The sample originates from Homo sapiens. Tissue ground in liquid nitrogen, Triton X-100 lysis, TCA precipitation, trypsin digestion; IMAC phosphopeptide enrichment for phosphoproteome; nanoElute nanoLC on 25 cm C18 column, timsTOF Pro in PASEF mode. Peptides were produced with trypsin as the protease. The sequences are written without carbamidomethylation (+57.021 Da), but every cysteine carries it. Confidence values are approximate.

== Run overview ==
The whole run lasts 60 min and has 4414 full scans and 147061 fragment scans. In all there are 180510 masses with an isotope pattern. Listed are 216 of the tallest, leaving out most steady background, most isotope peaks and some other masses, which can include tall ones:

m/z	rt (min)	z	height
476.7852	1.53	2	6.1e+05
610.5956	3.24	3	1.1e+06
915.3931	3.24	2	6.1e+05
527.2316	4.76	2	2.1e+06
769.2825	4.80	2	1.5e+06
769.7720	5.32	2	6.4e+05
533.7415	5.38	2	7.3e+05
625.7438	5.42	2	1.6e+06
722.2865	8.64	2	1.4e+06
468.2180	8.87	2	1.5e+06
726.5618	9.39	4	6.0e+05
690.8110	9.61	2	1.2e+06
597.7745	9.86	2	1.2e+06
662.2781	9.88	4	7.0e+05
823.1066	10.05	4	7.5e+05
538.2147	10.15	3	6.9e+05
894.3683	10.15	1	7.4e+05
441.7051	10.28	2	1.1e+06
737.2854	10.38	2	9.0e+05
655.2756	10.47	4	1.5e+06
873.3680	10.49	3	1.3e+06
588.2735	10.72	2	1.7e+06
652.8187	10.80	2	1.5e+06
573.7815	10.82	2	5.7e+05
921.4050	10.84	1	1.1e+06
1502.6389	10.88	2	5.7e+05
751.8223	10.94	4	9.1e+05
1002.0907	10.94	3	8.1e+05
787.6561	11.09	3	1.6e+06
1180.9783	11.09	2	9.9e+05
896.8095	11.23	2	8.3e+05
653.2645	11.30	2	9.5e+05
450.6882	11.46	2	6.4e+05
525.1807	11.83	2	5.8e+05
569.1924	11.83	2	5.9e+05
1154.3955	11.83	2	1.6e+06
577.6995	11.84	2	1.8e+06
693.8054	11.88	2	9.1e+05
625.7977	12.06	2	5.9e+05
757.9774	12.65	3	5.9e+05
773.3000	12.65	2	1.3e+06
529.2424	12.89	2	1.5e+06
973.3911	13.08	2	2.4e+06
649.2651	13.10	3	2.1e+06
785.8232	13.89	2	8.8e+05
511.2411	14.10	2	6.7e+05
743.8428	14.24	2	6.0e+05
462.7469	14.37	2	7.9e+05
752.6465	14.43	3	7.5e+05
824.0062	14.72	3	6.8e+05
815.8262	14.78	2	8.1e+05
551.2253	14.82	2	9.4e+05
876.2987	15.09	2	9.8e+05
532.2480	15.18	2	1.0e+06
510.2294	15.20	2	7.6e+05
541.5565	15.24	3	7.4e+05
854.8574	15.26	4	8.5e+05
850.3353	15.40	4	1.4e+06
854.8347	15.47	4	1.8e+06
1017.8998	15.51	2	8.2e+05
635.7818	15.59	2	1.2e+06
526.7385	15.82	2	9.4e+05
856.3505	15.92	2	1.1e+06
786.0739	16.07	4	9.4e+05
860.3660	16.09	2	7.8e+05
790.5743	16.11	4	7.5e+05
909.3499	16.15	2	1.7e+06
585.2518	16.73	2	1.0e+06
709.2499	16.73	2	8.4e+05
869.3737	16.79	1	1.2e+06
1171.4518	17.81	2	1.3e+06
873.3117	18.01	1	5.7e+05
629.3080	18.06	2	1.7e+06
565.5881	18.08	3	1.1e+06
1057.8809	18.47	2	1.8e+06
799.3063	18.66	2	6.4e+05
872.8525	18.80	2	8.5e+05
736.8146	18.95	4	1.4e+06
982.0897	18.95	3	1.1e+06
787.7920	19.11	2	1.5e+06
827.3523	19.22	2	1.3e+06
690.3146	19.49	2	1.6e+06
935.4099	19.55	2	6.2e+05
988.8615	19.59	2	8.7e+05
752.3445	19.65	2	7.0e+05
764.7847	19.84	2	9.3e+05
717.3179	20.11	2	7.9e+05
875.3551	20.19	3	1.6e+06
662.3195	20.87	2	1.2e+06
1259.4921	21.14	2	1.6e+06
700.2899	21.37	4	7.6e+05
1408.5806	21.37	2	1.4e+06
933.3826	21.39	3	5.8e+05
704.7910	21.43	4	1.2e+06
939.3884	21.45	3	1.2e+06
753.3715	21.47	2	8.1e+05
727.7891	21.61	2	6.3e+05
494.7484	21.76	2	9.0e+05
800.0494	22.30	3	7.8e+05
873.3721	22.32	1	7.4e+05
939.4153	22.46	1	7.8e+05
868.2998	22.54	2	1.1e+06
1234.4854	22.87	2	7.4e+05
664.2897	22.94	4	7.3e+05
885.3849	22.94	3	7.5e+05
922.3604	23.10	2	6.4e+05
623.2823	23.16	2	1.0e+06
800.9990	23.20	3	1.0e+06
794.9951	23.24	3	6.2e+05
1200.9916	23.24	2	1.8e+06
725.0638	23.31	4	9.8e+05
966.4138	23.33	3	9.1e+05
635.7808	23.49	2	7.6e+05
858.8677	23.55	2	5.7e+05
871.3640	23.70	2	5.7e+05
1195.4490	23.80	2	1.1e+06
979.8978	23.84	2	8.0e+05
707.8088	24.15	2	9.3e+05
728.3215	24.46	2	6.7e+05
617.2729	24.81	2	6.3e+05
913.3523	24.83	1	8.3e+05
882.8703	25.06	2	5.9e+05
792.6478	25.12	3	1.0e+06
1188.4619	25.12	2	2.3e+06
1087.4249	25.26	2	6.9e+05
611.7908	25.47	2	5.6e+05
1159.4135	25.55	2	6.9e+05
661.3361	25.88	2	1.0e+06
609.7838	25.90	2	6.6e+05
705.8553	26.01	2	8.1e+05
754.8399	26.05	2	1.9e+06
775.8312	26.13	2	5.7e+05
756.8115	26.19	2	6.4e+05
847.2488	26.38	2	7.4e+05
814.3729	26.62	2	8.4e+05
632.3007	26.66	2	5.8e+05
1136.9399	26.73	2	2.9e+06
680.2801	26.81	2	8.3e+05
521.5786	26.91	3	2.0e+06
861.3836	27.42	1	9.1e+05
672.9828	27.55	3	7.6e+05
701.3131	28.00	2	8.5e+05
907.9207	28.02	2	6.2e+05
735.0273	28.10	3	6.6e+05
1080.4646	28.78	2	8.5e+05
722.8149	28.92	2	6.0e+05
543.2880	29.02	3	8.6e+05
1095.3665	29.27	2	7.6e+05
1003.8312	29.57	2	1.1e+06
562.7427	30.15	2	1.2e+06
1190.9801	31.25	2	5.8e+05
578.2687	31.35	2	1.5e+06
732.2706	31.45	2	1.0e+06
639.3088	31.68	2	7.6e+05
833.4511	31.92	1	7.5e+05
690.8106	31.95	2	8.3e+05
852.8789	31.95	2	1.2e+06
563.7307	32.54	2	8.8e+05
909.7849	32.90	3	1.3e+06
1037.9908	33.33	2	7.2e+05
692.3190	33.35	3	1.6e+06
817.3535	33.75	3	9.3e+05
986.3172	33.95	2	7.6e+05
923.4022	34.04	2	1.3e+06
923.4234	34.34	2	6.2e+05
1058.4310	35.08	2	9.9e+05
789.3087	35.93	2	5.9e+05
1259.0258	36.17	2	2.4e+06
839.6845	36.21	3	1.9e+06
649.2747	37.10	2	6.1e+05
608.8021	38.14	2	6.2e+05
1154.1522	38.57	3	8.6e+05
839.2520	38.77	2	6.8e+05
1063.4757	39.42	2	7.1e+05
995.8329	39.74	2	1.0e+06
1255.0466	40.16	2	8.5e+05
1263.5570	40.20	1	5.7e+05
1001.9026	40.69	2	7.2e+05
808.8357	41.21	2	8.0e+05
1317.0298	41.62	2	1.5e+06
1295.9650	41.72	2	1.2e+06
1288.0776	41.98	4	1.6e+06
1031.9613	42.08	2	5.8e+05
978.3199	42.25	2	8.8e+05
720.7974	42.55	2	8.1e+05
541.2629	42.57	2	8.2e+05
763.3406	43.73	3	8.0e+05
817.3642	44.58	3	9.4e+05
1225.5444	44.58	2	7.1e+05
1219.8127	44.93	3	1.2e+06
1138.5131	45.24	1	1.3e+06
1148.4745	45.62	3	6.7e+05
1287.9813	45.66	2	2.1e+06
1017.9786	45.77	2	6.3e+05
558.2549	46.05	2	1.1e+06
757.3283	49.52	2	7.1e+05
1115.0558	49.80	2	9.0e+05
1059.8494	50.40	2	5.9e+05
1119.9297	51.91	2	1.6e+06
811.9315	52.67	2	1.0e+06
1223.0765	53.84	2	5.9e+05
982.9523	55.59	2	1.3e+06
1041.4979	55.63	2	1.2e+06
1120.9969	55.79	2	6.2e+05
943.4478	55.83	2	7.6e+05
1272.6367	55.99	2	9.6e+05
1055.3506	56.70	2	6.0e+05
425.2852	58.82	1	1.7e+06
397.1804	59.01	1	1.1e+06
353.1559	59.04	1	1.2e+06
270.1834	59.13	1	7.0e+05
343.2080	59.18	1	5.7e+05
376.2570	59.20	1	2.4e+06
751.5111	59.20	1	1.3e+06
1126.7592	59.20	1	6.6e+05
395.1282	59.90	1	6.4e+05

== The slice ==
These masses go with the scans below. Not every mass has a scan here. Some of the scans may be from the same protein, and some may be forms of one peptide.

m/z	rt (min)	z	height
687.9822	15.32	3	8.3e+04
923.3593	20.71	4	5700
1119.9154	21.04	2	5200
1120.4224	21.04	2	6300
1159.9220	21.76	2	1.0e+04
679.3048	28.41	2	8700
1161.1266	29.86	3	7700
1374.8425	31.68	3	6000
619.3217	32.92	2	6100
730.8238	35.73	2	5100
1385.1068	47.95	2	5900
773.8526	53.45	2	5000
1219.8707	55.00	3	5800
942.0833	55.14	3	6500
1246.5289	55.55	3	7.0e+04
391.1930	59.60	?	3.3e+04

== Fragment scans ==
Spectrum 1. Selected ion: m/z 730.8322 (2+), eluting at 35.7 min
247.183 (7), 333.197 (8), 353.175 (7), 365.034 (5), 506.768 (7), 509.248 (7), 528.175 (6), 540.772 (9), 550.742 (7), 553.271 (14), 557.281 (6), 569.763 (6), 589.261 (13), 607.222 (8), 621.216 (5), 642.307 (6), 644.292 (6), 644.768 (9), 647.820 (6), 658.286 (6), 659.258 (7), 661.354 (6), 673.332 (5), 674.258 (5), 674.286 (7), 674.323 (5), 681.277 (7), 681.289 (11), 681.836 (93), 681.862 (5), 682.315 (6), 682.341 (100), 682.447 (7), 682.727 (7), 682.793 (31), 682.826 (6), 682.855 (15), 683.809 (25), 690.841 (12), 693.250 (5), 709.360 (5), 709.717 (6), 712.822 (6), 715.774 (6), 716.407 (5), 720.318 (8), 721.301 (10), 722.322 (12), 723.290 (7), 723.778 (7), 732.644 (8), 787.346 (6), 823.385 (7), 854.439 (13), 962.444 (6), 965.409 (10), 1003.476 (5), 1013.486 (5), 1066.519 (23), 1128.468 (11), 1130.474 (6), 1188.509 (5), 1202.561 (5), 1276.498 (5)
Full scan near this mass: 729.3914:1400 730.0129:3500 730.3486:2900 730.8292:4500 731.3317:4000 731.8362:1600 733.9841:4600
Match: RAS[Phospho]PDLSTGYWK
Assignment confidence: almost certain
Protein: Baculoviral IAP repeat-containing protein 1 (NAIP, Q13075)
Fragment annotation:
y2+ 333.197
b5-H3PO4+ 509.248
y4+ 553.271
b5+ 607.222
p-H3PO4++ 681.836
p-H3PO4++ isotope 682.341
b7-H3PO4+ 709.360
p-NH3++ 722.322
y7+ 854.439
b9+ 965.409
y9+ 1066.519
b10+ 1128.468

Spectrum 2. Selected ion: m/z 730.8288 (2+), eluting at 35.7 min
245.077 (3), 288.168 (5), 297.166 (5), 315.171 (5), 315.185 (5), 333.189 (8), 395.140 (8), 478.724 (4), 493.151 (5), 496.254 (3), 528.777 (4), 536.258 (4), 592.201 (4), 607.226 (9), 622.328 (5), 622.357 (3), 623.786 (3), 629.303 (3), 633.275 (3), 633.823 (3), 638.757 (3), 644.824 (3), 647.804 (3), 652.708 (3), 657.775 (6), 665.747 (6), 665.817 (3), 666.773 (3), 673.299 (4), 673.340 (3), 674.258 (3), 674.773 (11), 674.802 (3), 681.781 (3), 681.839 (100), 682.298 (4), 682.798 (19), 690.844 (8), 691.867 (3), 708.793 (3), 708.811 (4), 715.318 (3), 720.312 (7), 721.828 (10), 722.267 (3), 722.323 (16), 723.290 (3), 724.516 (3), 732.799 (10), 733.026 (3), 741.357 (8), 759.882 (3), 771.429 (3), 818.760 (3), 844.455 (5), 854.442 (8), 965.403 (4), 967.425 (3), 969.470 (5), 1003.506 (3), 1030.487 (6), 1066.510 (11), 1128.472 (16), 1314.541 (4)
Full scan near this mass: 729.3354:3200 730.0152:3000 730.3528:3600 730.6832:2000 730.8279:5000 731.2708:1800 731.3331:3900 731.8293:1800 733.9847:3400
Same precursor as scan 1 and at about the same time. Recurring here: that scan's b5+, b9+, b10+, y2+, y7+ and y9+.
Match: RAS[Phospho]PDLSTGYWK
Assignment confidence: almost certain
Protein: Baculoviral IAP repeat-containing protein 1 (NAIP, Q13075)
Fragment annotation:
b3-H3PO4+ 297.166
y2+ 333.189
b3+ 395.140
y3+ 496.254
y4-NH3+ 536.258
b5+ 607.226
b6-H3PO4+ 622.328
b11++ 657.775
p-H3PO4++ 681.839
b6+ 720.312
p-H2O++ 721.828
p-NH3++ 722.323
y6+ 741.357
y7+ 854.442
b9+ 965.403
y8+ 969.470
b10-H3PO4+ 1030.487
y9+ 1066.510
b10+ 1128.472
b11+ 1314.541

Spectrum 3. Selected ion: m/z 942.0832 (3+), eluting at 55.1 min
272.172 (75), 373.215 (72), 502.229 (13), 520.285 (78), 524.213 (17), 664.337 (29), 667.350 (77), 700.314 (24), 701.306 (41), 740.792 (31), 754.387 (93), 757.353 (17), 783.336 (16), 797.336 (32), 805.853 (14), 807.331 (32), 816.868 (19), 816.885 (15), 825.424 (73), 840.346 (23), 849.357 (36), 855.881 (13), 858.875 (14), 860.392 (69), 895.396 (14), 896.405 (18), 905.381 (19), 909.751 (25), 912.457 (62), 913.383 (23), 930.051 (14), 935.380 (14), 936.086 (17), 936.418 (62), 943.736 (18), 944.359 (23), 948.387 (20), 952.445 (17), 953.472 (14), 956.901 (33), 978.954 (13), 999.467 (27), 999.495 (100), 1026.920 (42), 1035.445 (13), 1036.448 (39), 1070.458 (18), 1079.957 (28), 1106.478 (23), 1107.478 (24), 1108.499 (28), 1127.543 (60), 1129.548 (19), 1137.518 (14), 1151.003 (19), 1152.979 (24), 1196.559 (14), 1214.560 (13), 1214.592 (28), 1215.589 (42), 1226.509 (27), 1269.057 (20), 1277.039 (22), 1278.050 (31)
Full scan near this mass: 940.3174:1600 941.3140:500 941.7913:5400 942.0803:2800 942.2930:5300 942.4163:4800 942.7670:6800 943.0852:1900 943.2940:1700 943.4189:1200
Match: KDS[Phospho]LPDADLASCGSLSQSSASFFTPR
Assignment confidence: almost certain
Protein: Pleckstrin homology-like domain family B member 2 (PHLDB2, Q86SQ0)
Fragment annotation:
y2+ 272.172
y3+ 373.215
y4+ 520.285
b4+ 524.213
y12++ 664.337
y5+ 667.350
b14-H3PO4++ 700.314
b14-NH3++ 740.792
y6+ 754.387
b15-NH3++ 797.336
b15++ 805.853
b7+ 807.331
y7+ 825.424
b16-H2O++ 840.346
b16++ 849.357
y17++ 895.396
y8+ 912.457
b17++ 913.383
p-H2O+++ 936.086
p-NH3+++ 936.418
b18-NH3++ 948.387
b18++ 956.901
y9+ 999.495
b20-H2O++ 1026.920
b9+ 1035.445
b21-H2O++ 1070.458
b10+ 1106.478
b10+ isotope 1107.478
y10+ 1127.543
b22++ 1152.979
y11-H2O+ 1196.559
y11+ 1214.592
b23++ 1226.509
b24++ 1277.039

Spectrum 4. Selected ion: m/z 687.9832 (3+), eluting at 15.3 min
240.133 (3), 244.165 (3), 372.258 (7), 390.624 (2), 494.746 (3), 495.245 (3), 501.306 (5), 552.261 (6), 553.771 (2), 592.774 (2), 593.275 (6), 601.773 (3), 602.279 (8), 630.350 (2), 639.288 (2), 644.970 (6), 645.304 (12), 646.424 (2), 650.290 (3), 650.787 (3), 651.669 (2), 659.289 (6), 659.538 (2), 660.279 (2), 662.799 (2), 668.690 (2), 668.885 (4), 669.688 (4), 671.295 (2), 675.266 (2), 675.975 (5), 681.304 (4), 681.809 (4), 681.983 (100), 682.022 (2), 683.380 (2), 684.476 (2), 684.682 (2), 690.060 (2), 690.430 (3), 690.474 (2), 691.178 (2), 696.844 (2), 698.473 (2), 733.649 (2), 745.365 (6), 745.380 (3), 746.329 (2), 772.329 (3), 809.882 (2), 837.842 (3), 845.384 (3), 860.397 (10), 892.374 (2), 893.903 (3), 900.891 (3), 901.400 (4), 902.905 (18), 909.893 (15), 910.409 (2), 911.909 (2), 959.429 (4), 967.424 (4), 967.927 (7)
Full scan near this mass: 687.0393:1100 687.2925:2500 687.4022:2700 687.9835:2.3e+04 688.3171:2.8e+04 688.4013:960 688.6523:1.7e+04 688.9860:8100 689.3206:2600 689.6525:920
Match: no confident match

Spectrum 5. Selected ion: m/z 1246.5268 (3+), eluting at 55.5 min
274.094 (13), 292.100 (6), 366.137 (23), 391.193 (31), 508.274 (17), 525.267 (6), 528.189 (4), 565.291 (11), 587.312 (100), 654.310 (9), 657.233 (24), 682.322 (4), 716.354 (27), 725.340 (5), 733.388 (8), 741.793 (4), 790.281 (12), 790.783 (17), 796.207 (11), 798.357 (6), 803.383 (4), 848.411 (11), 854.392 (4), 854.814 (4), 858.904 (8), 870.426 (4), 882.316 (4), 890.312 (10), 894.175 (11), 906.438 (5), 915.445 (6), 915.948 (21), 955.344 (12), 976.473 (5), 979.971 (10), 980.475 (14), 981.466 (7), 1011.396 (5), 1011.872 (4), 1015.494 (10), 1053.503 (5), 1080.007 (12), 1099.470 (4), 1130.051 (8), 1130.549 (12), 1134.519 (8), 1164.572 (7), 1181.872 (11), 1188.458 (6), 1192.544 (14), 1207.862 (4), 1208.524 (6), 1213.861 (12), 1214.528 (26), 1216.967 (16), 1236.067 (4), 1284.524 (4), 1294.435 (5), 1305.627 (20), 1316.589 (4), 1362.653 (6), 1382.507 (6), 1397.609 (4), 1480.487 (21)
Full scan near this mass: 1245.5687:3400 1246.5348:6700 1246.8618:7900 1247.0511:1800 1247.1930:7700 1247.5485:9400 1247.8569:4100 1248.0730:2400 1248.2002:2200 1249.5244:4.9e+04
Match: APEPLGPADQSELGPEQLEAEVGES[Phospho]S[Phospho]DEEPVESR
Assignment confidence: almost certain
Protein: Caveolae-associated protein 3 (CAVIN3, Q969G5)
Fragment annotation:
y3+ 391.193
b5+ 508.274
b6+ 565.291
y5+ 587.312
y6+ 716.354
b8+ 733.388
y13++ 790.281
y13++ isotope 790.783
b9+ 848.411
y14++ 854.814
y15++ 890.312
b10+ 976.473
y17++ 1011.396
y20++ 1188.458
b12+ 1192.544
p-H3PO4+++ 1213.861
y21++ 1216.967
y10+ 1294.435
b13+ 1305.627
b14+ 1362.653
y12-H3PO4+ 1382.507
y12+ 1480.487

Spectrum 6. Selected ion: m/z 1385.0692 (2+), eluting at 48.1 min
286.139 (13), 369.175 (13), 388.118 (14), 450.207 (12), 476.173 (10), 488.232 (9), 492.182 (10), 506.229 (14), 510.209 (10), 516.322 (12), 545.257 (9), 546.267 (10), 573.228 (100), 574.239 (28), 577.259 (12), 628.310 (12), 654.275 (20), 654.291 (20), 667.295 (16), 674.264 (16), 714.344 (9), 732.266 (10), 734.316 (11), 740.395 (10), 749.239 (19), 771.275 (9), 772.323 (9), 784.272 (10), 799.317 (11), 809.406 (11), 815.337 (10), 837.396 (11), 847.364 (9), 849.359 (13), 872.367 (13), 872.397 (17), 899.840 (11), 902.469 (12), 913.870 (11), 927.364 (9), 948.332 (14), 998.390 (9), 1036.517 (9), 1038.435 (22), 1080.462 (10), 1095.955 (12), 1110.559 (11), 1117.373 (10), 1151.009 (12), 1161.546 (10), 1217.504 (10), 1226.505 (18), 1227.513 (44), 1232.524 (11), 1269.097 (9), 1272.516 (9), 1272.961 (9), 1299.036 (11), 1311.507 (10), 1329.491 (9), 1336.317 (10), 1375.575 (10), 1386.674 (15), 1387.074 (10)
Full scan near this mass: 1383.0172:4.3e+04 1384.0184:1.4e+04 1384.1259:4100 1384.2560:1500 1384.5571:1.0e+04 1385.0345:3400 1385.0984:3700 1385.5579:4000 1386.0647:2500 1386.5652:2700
Match: YSLADQTSGDQS[Phospho]PLPPCTPTPPCAE
Assignment confidence: about even
Protein: Tyrosine-protein phosphatase non-receptor type 11 (PTPN11, Q06124), if the peptide is right
Fragment annotation:
y4+ 476.173
y5+ 573.228
y6+ 674.264
b8-NH3+ 849.359
y8+ 872.367
b10+ 1038.435
y11+ 1226.505

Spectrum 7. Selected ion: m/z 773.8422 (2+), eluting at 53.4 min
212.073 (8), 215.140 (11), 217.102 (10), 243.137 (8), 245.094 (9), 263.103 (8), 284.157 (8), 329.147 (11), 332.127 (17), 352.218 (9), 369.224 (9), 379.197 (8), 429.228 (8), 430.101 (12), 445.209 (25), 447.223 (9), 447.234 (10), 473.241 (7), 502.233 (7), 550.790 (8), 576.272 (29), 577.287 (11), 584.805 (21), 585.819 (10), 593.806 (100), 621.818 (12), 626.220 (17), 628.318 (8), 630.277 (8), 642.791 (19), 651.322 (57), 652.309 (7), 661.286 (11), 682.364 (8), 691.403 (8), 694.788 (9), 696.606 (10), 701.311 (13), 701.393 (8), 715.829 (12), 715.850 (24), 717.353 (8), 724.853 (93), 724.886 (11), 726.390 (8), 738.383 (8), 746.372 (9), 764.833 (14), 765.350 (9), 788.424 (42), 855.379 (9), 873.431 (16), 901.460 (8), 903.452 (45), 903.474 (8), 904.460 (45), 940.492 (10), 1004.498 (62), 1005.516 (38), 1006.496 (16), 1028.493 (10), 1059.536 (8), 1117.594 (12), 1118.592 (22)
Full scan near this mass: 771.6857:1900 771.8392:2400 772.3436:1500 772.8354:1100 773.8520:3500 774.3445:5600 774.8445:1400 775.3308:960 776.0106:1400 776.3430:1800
Match: FDS[Phospho]LTDLVEHYK
Assignment confidence: almost certain
Protein: Tyrosine-protein phosphatase non-receptor type 11 (PTPN11, Q06124)
Fragment annotation:
int. LT 215.140
b2-H2O+ 245.094
b2+ 263.103
b3-H3PO4+ 332.127
b3+ 430.101
b4-H3PO4+ 445.209
y3+ 447.234
y9-NH3++ 550.790
y4+ 576.272
y10-H3PO4++ 593.806
b5-H2O+ 626.220
y10++ 642.791
y11-H3PO4++ 651.322
b6-H3PO4+ 661.286
p-H3PO4++ 724.853
p-H2O++ 764.833
y6+ 788.424
b8-H3PO4+ 873.431
y7+ 903.452
y7+ isotope 904.460
y8+ 1004.498
y9+ 1117.594

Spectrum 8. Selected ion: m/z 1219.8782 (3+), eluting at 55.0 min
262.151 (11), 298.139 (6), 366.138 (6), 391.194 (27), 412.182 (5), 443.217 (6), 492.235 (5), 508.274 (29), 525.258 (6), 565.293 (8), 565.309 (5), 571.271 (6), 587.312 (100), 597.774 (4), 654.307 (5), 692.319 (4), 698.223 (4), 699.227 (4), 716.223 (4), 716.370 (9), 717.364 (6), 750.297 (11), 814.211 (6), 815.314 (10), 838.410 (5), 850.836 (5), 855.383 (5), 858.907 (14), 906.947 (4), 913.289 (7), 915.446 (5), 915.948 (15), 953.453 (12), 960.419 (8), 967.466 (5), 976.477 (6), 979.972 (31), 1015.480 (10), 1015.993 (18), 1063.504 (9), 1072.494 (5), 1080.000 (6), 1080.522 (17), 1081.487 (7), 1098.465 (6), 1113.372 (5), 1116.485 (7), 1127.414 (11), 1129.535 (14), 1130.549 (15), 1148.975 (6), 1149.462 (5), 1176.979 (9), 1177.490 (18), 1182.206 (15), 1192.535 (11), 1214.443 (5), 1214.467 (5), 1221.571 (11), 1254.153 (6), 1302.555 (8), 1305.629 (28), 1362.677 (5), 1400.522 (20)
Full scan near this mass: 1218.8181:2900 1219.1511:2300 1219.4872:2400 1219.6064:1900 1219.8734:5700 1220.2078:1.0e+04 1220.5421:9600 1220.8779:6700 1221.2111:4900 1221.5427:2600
Against scan 5, this peptide measures about 79.95 Da lighter. Recurring here: scan 5's b6+, b10+, b12+, b13+, b14+, y3+, y5+ and y6+. Moved by the same mass, divided by the ion's charge: that scan's y10+ to 1214.467, y12+ to 1400.522, y13++ to 750.297, y21++ to 1176.979.
Match: APEPLGPADQSELGPEQLEAEVGESS[Phospho]DEEPVESR
Assignment confidence: highly likely
Alternative assignments: APEPLGPADQSELGPEQLEAEVGES[Phospho]SDEEPVESR (less likely)
Too few site-determining ions to place the modification firmly.
Protein: Caveolae-associated protein 3 (CAVIN3, Q969G5)
Fragment annotation (top candidate):
y2+ 262.151
b3+ 298.139
y3+ 391.194
int. PADQ 412.182
b5+ 508.274
b6+ 565.293
y5+ 587.312
y6+ 716.370
y13++ 750.297
y8+ 960.419
b10+ 976.477
b11+ 1063.504
y10-H3PO4+ 1116.485
y9+ 1127.414
y21++ 1176.979
y21++ isotope 1177.490
b12+ 1192.535
y10+ 1214.467
y12-H3PO4+ 1302.555
b13+ 1305.629
b14+ 1362.677
y12+ 1400.522

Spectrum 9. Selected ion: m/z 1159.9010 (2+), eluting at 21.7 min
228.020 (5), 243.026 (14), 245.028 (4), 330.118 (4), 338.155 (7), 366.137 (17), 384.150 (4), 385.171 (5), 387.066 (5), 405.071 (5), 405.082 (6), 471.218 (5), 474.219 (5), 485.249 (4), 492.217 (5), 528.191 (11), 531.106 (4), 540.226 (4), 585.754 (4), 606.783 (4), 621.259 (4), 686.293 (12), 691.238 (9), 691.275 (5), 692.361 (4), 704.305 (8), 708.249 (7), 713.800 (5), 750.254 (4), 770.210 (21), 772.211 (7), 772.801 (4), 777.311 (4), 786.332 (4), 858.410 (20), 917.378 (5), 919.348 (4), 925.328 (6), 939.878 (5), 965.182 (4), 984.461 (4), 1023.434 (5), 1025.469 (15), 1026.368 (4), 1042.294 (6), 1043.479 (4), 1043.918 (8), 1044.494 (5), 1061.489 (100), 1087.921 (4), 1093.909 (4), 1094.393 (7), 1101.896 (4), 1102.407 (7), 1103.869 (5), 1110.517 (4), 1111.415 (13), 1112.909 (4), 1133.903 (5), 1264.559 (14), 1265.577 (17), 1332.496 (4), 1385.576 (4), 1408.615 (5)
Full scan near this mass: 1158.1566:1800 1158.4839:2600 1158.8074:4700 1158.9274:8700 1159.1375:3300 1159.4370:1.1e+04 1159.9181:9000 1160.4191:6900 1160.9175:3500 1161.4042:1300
Match: EVGSTETSQDGDAS[Phospho]SS[Phospho]EGEMR
Assignment confidence: about even
Alternative assignments: EVGSTETSQDGDAS[Phospho]S[Phospho]SEGEMR (less likely)
Too few site-determining ions to place the modification firmly.
Protein: PHD finger protein 23 (PHF23, Q9BUL5), if the peptide is right
Fragment annotation (top candidate):
b5+ 474.219
y4+ 492.217
y5+ 621.259
b7-H2O+ 686.293
b7+ 704.305
y7-H3PO4+ 777.311
y8+ 1042.294

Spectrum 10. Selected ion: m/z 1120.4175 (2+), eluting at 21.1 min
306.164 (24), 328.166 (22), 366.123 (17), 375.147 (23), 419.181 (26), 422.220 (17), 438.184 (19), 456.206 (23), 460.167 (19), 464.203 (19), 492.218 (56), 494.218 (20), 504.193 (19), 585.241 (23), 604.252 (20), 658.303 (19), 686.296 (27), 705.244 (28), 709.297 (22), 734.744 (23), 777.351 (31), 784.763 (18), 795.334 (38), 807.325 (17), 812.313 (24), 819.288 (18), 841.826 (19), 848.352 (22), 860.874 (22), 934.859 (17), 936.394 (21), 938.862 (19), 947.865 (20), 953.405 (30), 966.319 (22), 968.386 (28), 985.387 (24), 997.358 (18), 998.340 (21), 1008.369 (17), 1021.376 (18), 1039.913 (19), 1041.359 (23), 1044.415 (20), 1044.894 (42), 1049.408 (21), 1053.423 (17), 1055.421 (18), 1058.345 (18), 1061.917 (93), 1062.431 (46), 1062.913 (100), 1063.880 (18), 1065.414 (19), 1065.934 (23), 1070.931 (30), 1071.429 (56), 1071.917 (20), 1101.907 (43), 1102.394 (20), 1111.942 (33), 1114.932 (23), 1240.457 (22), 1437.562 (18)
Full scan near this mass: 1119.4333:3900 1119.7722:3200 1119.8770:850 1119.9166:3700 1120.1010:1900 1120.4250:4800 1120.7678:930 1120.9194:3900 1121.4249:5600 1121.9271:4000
Match: EVGSTETS[Phospho]QDGDASSSEGEMR selected as M+1
Assignment confidence: about even
Alternative assignments: EVGSTETSQDGDAS[Phospho]SSEGEMR selected as M+1 (less likely)
Too few site-determining ions to place the modification firmly.
Protein: PHD finger protein 23 (PHF23, Q9BUL5), if the peptide is right
Fragment annotation (top candidate):
y2+ 306.164
b5-H2O+ 456.206
y4+ 492.218
b6-H2O+ 585.241
y5-NH3+ 604.252
b7-H2O+ 686.296
y7+ 795.334
y9-NH3+ 936.394
y9+ 953.405
y19-NH3++ 997.358
y20++ 1055.421
p-H3PO4++ 1070.931
p-H3PO4++ isotope 1071.429
y12+ 1240.457
y14-H3PO4+ 1437.562

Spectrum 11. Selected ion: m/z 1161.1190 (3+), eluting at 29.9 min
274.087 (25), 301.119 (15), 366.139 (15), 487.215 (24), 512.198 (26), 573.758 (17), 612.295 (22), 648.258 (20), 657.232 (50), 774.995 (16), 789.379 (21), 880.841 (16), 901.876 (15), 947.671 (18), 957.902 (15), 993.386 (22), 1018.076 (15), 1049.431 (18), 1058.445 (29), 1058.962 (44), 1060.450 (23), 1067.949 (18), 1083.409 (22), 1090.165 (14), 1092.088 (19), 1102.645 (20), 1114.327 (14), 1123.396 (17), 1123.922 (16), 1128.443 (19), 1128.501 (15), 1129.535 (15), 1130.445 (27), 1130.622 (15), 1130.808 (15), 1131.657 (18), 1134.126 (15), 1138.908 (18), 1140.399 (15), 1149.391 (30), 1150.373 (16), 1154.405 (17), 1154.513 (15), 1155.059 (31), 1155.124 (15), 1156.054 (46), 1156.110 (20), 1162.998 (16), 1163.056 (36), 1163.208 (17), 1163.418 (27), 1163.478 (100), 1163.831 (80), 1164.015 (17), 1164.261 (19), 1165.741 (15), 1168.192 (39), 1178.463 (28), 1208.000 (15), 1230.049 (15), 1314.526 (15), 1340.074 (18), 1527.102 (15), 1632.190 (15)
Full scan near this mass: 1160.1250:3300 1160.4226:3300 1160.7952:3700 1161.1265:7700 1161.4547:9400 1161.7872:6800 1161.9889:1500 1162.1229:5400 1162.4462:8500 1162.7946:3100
Match: unidentified

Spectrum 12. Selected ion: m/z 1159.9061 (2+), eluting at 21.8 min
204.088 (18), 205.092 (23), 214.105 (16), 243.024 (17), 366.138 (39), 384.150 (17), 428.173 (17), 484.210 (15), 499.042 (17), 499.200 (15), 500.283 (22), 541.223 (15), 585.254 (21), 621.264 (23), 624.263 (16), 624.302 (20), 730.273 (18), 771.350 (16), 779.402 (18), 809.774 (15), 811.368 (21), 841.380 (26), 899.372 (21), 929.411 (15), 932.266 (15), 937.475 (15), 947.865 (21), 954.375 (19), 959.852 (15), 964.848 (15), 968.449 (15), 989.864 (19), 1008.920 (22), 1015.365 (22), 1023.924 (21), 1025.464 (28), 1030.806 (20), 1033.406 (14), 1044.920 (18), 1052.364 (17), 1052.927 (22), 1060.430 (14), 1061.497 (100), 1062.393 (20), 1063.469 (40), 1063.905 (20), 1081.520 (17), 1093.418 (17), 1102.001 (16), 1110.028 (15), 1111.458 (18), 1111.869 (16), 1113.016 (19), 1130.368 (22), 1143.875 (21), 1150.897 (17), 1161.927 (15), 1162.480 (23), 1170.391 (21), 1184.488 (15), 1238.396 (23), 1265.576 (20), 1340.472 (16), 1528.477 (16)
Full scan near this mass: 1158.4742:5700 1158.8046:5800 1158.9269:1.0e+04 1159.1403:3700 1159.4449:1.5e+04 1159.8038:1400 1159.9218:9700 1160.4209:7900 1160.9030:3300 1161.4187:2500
Match: EVGSTETSQDGDAS[Phospho]SS[Phospho]EGEMR
Assignment confidence: about even
Alternative assignments: EVGSTETSQDGDASS[Phospho]S[Phospho]EGEMR (less likely); EVGSTETSQDGDAS[Phospho]S[Phospho]SEGEMR (less likely)
Too few site-determining ions to place the modification firmly.
Protein: PHD finger protein 23 (PHF23, Q9BUL5)
Fragment annotation (top candidate):
b6-H2O+ 585.254
y5+ 621.264
y15-H3PO4++ 809.774
y9-H3PO4+ 1015.365
y10-H3PO4+ 1130.368
p-H2O++ 1150.897
y13+ 1528.477

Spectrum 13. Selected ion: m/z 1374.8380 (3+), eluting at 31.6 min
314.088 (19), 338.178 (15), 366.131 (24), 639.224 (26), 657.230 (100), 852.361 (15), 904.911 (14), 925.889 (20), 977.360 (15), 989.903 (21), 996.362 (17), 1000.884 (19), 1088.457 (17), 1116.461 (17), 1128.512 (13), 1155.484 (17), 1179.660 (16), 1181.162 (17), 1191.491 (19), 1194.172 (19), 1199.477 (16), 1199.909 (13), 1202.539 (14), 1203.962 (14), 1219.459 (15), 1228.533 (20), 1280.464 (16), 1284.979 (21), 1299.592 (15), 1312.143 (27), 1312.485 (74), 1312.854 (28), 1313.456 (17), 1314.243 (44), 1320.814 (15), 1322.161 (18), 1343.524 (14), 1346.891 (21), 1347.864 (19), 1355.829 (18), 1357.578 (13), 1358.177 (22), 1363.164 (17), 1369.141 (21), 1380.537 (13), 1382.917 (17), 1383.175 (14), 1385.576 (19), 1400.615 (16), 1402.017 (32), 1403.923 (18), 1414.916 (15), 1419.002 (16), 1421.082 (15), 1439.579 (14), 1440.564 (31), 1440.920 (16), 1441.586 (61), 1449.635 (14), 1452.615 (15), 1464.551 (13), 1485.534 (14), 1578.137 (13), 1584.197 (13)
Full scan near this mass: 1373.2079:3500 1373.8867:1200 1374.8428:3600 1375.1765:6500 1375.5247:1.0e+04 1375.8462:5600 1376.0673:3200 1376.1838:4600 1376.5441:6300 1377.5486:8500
Match: TSPGTSSAYTSDS[Phospho]PGSYHNEEDEEEDGGEEGMDEQYR
Assignment confidence: less likely
Alternative assignments: TSPGTSSAYTSDSPGS[Phospho]YHNEEDEEEDGGEEGMDEQYR (less likely); TS[Phospho]PGTSSAYTSDSPGSYHNEEDEEEDGGEEGMDEQYR (less likely)
Too few site-determining ions to place the modification firmly.
Protein: Nucleus accumbens-associated protein 1 (NACC1, Q96RE7), if the peptide is right
Fragment annotation (top candidate):
y2+ 338.178
b9+ 852.361
b12+ 1155.484
y21++ 1280.464
y35+++ 1312.143
y35+++ isotope 1312.485
p-NH3+++ 1369.141

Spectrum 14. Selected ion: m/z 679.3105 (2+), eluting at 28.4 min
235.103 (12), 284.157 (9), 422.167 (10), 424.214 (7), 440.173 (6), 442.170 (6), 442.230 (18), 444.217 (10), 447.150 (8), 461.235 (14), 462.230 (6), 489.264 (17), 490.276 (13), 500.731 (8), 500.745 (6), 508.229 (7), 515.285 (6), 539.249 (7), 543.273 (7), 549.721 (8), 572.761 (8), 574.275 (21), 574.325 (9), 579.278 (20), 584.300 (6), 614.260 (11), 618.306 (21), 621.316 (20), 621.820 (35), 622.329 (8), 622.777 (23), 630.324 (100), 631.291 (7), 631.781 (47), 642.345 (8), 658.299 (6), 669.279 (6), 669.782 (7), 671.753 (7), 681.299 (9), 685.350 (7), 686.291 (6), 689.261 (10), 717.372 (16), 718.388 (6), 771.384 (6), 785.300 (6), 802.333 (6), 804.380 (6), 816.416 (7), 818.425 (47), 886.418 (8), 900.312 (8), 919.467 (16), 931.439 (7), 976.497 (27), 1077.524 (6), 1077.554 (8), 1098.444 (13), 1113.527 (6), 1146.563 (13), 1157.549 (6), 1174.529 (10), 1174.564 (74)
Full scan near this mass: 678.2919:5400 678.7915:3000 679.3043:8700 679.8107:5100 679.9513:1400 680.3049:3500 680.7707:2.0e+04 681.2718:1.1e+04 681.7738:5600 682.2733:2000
Match: LS[Phospho]TGTTVEDVQK
Assignment confidence: highly likely
Alternative assignments: LST[Phospho]GTTVEDVQK (less likely)
Too few site-determining ions to place the modification firmly.
Protein: Pleckstrin homology-like domain family B member 2 (PHLDB2, Q86SQ0)
Fragment annotation (top candidate):
b3-H3PO4+ 284.157
b5-H3PO4+ 442.230
y4+ 489.264
b6-H3PO4+ 543.273
y11-NH3++ 614.260
y5+ 618.306
y11++ 622.777
p-H3PO4++ 630.324
b7-H3PO4+ 642.345
y6+ 717.372
b8-H3PO4+ 771.384
y7+ 818.425
b9-H3PO4+ 886.418
y8+ 919.467
y9+ 976.497
y10+ 1077.554
b11-H3PO4+ 1113.527
y11-H3PO4+ 1146.563

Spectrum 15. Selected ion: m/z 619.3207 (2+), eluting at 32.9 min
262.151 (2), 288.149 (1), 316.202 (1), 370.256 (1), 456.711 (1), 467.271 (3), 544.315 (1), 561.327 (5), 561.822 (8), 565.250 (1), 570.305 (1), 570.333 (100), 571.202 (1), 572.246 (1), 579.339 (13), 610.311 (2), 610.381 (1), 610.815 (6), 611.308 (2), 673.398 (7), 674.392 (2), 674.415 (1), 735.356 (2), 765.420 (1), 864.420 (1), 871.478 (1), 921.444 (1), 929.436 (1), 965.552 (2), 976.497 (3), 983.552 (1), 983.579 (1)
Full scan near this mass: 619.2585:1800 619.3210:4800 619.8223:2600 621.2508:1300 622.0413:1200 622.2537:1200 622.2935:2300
Match: RIQS[Phospho]GLGALSR
Assignment confidence: almost certain
Protein: Caveolae-associated protein 3 (CAVIN3, Q969G5)
Fragment annotation:
y2+ 262.151
a3+ 370.256
b4-H3PO4+ 467.271
b4+ 565.250
p-H3PO4++ 570.333
p-NH3++ 610.815
y7+ 673.398
b6+ 735.356
b10-H3PO4+ 965.552
b9+ 976.497

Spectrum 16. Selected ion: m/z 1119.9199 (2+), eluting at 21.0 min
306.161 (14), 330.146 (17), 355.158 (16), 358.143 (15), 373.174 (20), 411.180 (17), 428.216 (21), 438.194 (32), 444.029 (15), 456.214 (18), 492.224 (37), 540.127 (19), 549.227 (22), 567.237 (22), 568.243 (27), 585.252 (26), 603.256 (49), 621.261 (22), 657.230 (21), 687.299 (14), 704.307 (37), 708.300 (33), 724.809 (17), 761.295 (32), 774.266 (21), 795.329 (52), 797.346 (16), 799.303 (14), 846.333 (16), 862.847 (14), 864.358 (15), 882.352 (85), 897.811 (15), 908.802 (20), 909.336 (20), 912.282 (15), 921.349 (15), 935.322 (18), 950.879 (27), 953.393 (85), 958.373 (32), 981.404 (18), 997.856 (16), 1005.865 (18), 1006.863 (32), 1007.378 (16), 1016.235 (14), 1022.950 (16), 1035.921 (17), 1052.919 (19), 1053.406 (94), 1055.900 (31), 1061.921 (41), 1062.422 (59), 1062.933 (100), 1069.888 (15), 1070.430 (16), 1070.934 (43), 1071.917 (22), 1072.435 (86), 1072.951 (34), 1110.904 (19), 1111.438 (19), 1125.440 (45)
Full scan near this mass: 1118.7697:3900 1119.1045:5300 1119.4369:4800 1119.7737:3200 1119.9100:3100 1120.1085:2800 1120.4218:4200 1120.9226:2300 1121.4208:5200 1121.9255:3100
Match: EVGSTETS[Phospho]QDGDASSSEGEMR
Assignment confidence: highly likely
Alternative assignments: EVGSTET[Phospho]SQDGDASSSEGEMR (less likely)
Too few site-determining ions to place the modification firmly.
Protein: PHD finger protein 23 (PHF23, Q9BUL5)
Fragment annotation (top candidate):
y2+ 306.161
b4-H2O+ 355.158
b4+ 373.174
b5-H2O+ 456.214
y4+ 492.224
b6-H2O+ 585.252
b6+ 603.256
y5+ 621.261
b7+ 704.307
y6+ 708.300
y7+ 795.329
y8-H2O+ 864.358
y8+ 882.352
y9+ 953.393
y19++ 1005.865
p-H3PO4++ 1070.934
p-H2O++ 1110.904
y11+ 1125.440

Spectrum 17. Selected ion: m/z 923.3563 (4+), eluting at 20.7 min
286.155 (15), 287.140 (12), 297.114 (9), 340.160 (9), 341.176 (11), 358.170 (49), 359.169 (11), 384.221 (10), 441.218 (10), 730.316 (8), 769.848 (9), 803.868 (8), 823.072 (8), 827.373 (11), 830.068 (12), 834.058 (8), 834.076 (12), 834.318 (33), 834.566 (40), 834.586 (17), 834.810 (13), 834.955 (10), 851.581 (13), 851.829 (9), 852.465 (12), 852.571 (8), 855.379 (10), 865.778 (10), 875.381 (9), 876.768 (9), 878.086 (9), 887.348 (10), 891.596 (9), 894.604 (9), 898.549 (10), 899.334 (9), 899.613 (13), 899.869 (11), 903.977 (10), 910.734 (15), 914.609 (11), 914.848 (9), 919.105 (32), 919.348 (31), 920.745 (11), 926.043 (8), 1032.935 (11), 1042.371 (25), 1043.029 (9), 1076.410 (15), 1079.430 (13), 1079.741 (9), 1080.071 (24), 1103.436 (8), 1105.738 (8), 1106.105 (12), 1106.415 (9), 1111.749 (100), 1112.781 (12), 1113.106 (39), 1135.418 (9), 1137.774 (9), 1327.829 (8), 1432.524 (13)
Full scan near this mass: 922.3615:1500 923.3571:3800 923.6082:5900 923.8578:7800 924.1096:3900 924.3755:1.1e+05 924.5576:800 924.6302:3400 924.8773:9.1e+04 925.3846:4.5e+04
Match: AGGTAPLS[Phospho]AQQQHECGDADCRESPENPCDCHR
Assignment confidence: less likely
Alternative assignments: AGGTAPLSAQQQHECGDADCRES[Phospho]PENPCDCHR (less likely)
Too few site-determining ions to place the modification firmly.
Protein: F-box/LRR-repeat protein 17 (FBXL17, Q9UF56), if the peptide is right
Fragment annotation (top candidate):
b4+ 287.140
b5-H2O+ 340.160
b5+ 358.170
y20+++ 834.318
p-NH3++++ 919.105
y27+++ 1111.749
y28+++ 1135.418

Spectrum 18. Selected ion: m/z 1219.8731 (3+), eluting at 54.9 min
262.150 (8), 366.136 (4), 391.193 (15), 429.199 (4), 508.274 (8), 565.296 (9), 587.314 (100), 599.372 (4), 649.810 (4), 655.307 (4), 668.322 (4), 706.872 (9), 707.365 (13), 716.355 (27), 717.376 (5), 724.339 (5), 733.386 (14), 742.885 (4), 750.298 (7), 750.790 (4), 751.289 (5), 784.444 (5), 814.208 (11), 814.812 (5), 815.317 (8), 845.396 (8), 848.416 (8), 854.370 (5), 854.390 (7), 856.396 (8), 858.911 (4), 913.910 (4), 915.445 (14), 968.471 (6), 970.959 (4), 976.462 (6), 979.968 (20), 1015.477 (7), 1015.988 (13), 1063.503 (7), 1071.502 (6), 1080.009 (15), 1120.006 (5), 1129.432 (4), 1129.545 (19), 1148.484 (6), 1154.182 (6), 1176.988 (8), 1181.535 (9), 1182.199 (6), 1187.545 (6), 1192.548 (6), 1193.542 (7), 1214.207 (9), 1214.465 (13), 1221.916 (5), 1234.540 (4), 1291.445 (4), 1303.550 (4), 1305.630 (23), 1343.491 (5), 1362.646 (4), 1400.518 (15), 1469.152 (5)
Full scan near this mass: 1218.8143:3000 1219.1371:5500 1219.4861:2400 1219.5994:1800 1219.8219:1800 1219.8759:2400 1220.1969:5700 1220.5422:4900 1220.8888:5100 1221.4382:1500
The same precursor as scan 8 and at about the same time. Shared peaks include scan 8's y2+, y3+, y5+, y6+, y10+, y12+, y13++ and y21++.
Match: APEPLGPADQSELGPEQLEAEVGESS[Phospho]DEEPVESR
Assignment confidence: about even
Alternative assignments: APEPLGPADQSELGPEQLEAEVGES[Phospho]SDEEPVESR (about even)
Too few site-determining ions to place the modification firmly.
Protein: Caveolae-associated protein 3 (CAVIN3, Q969G5)
Fragment annotation (top candidate):
y2+ 262.150
y3+ 391.193
int. EAEV 429.199
b5+ 508.274
b6+ 565.296
y5+ 587.314
int. PEQLEA 668.322
y6+ 716.355
b8+ 733.386
y13++ 750.298
y14++ 814.812
y14++ isotope 815.317
y7+ 845.396
b9+ 848.416
b10+ 976.462
b11+ 1063.503
y20++ 1148.484
y21++ 1176.988
b12+ 1192.548
b12+ isotope 1193.542
p-NH3+++ 1214.207
y10+ 1214.465
b13+ 1305.630
y11+ 1343.491
b14+ 1362.646
y12+ 1400.518

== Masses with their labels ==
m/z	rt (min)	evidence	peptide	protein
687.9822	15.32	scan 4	unknown	-
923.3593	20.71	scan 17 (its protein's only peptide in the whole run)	AGGTAPLS[Phospho]AQQQHECGDADCRESPENPCDCHR (only a guess)	FBXL17, if the peptide is right (rests on one peptide)
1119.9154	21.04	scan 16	EVGSTETS[Phospho]QDGDASSSEGEMR (site uncertain)	PHF23
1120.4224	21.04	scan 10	EVGSTETS[Phospho]QDGDASSSEGEMR selected as M+1 (uncertain)	PHF23, if the peptide is right
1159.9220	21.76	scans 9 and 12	EVGSTETSQDGDAS[Phospho]SS[Phospho]EGEMR (only a guess)	PHF23, if the peptide is right
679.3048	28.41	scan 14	LS[Phospho]TGTTVEDVQK (site uncertain)	PHLDB2
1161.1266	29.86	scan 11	unknown	-
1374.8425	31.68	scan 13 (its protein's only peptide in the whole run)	TSPGTSSAYTSDS[Phospho]PGSYHNEEDEEEDGGEEGMDEQYR (only a guess)	NACC1, if the peptide is right (rests on one peptide)
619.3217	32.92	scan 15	RIQS[Phospho]GLGALSR	CAVIN3
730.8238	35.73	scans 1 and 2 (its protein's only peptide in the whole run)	RAS[Phospho]PDLSTGYWK	NAIP (rests on one peptide)
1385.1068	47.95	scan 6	YSLADQTSGDQS[Phospho]PLPPCTPTPPCAE (uncertain)	PTPN11, if the peptide is right
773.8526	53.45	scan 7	FDS[Phospho]LTDLVEHYK	PTPN11
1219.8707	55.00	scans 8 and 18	APEPLGPADQSELGPEQLEAEVGESS[Phospho]DEEPVESR (site uncertain)	CAVIN3
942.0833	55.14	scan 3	KDS[Phospho]LPDADLASCGSLSQSSASFFTPR	PHLDB2
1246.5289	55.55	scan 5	APEPLGPADQSELGPEQLEAEVGES[Phospho]S[Phospho]DEEPVESR	CAVIN3
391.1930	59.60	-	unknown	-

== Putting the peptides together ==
- Scans 3 and 14: 2 peptides of Pleckstrin homology-like domain family B member 2 (PHLDB2, Q86SQ0). These scans cover residues 467-478 and 511-536 of its 1253 residues.
- Scans 5, 8, 15 and 18: 2 peptides of Caveolae-associated protein 3 (CAVIN3, Q969G5). These scans cover residues 59-69 and 141-174 of its 261 residues.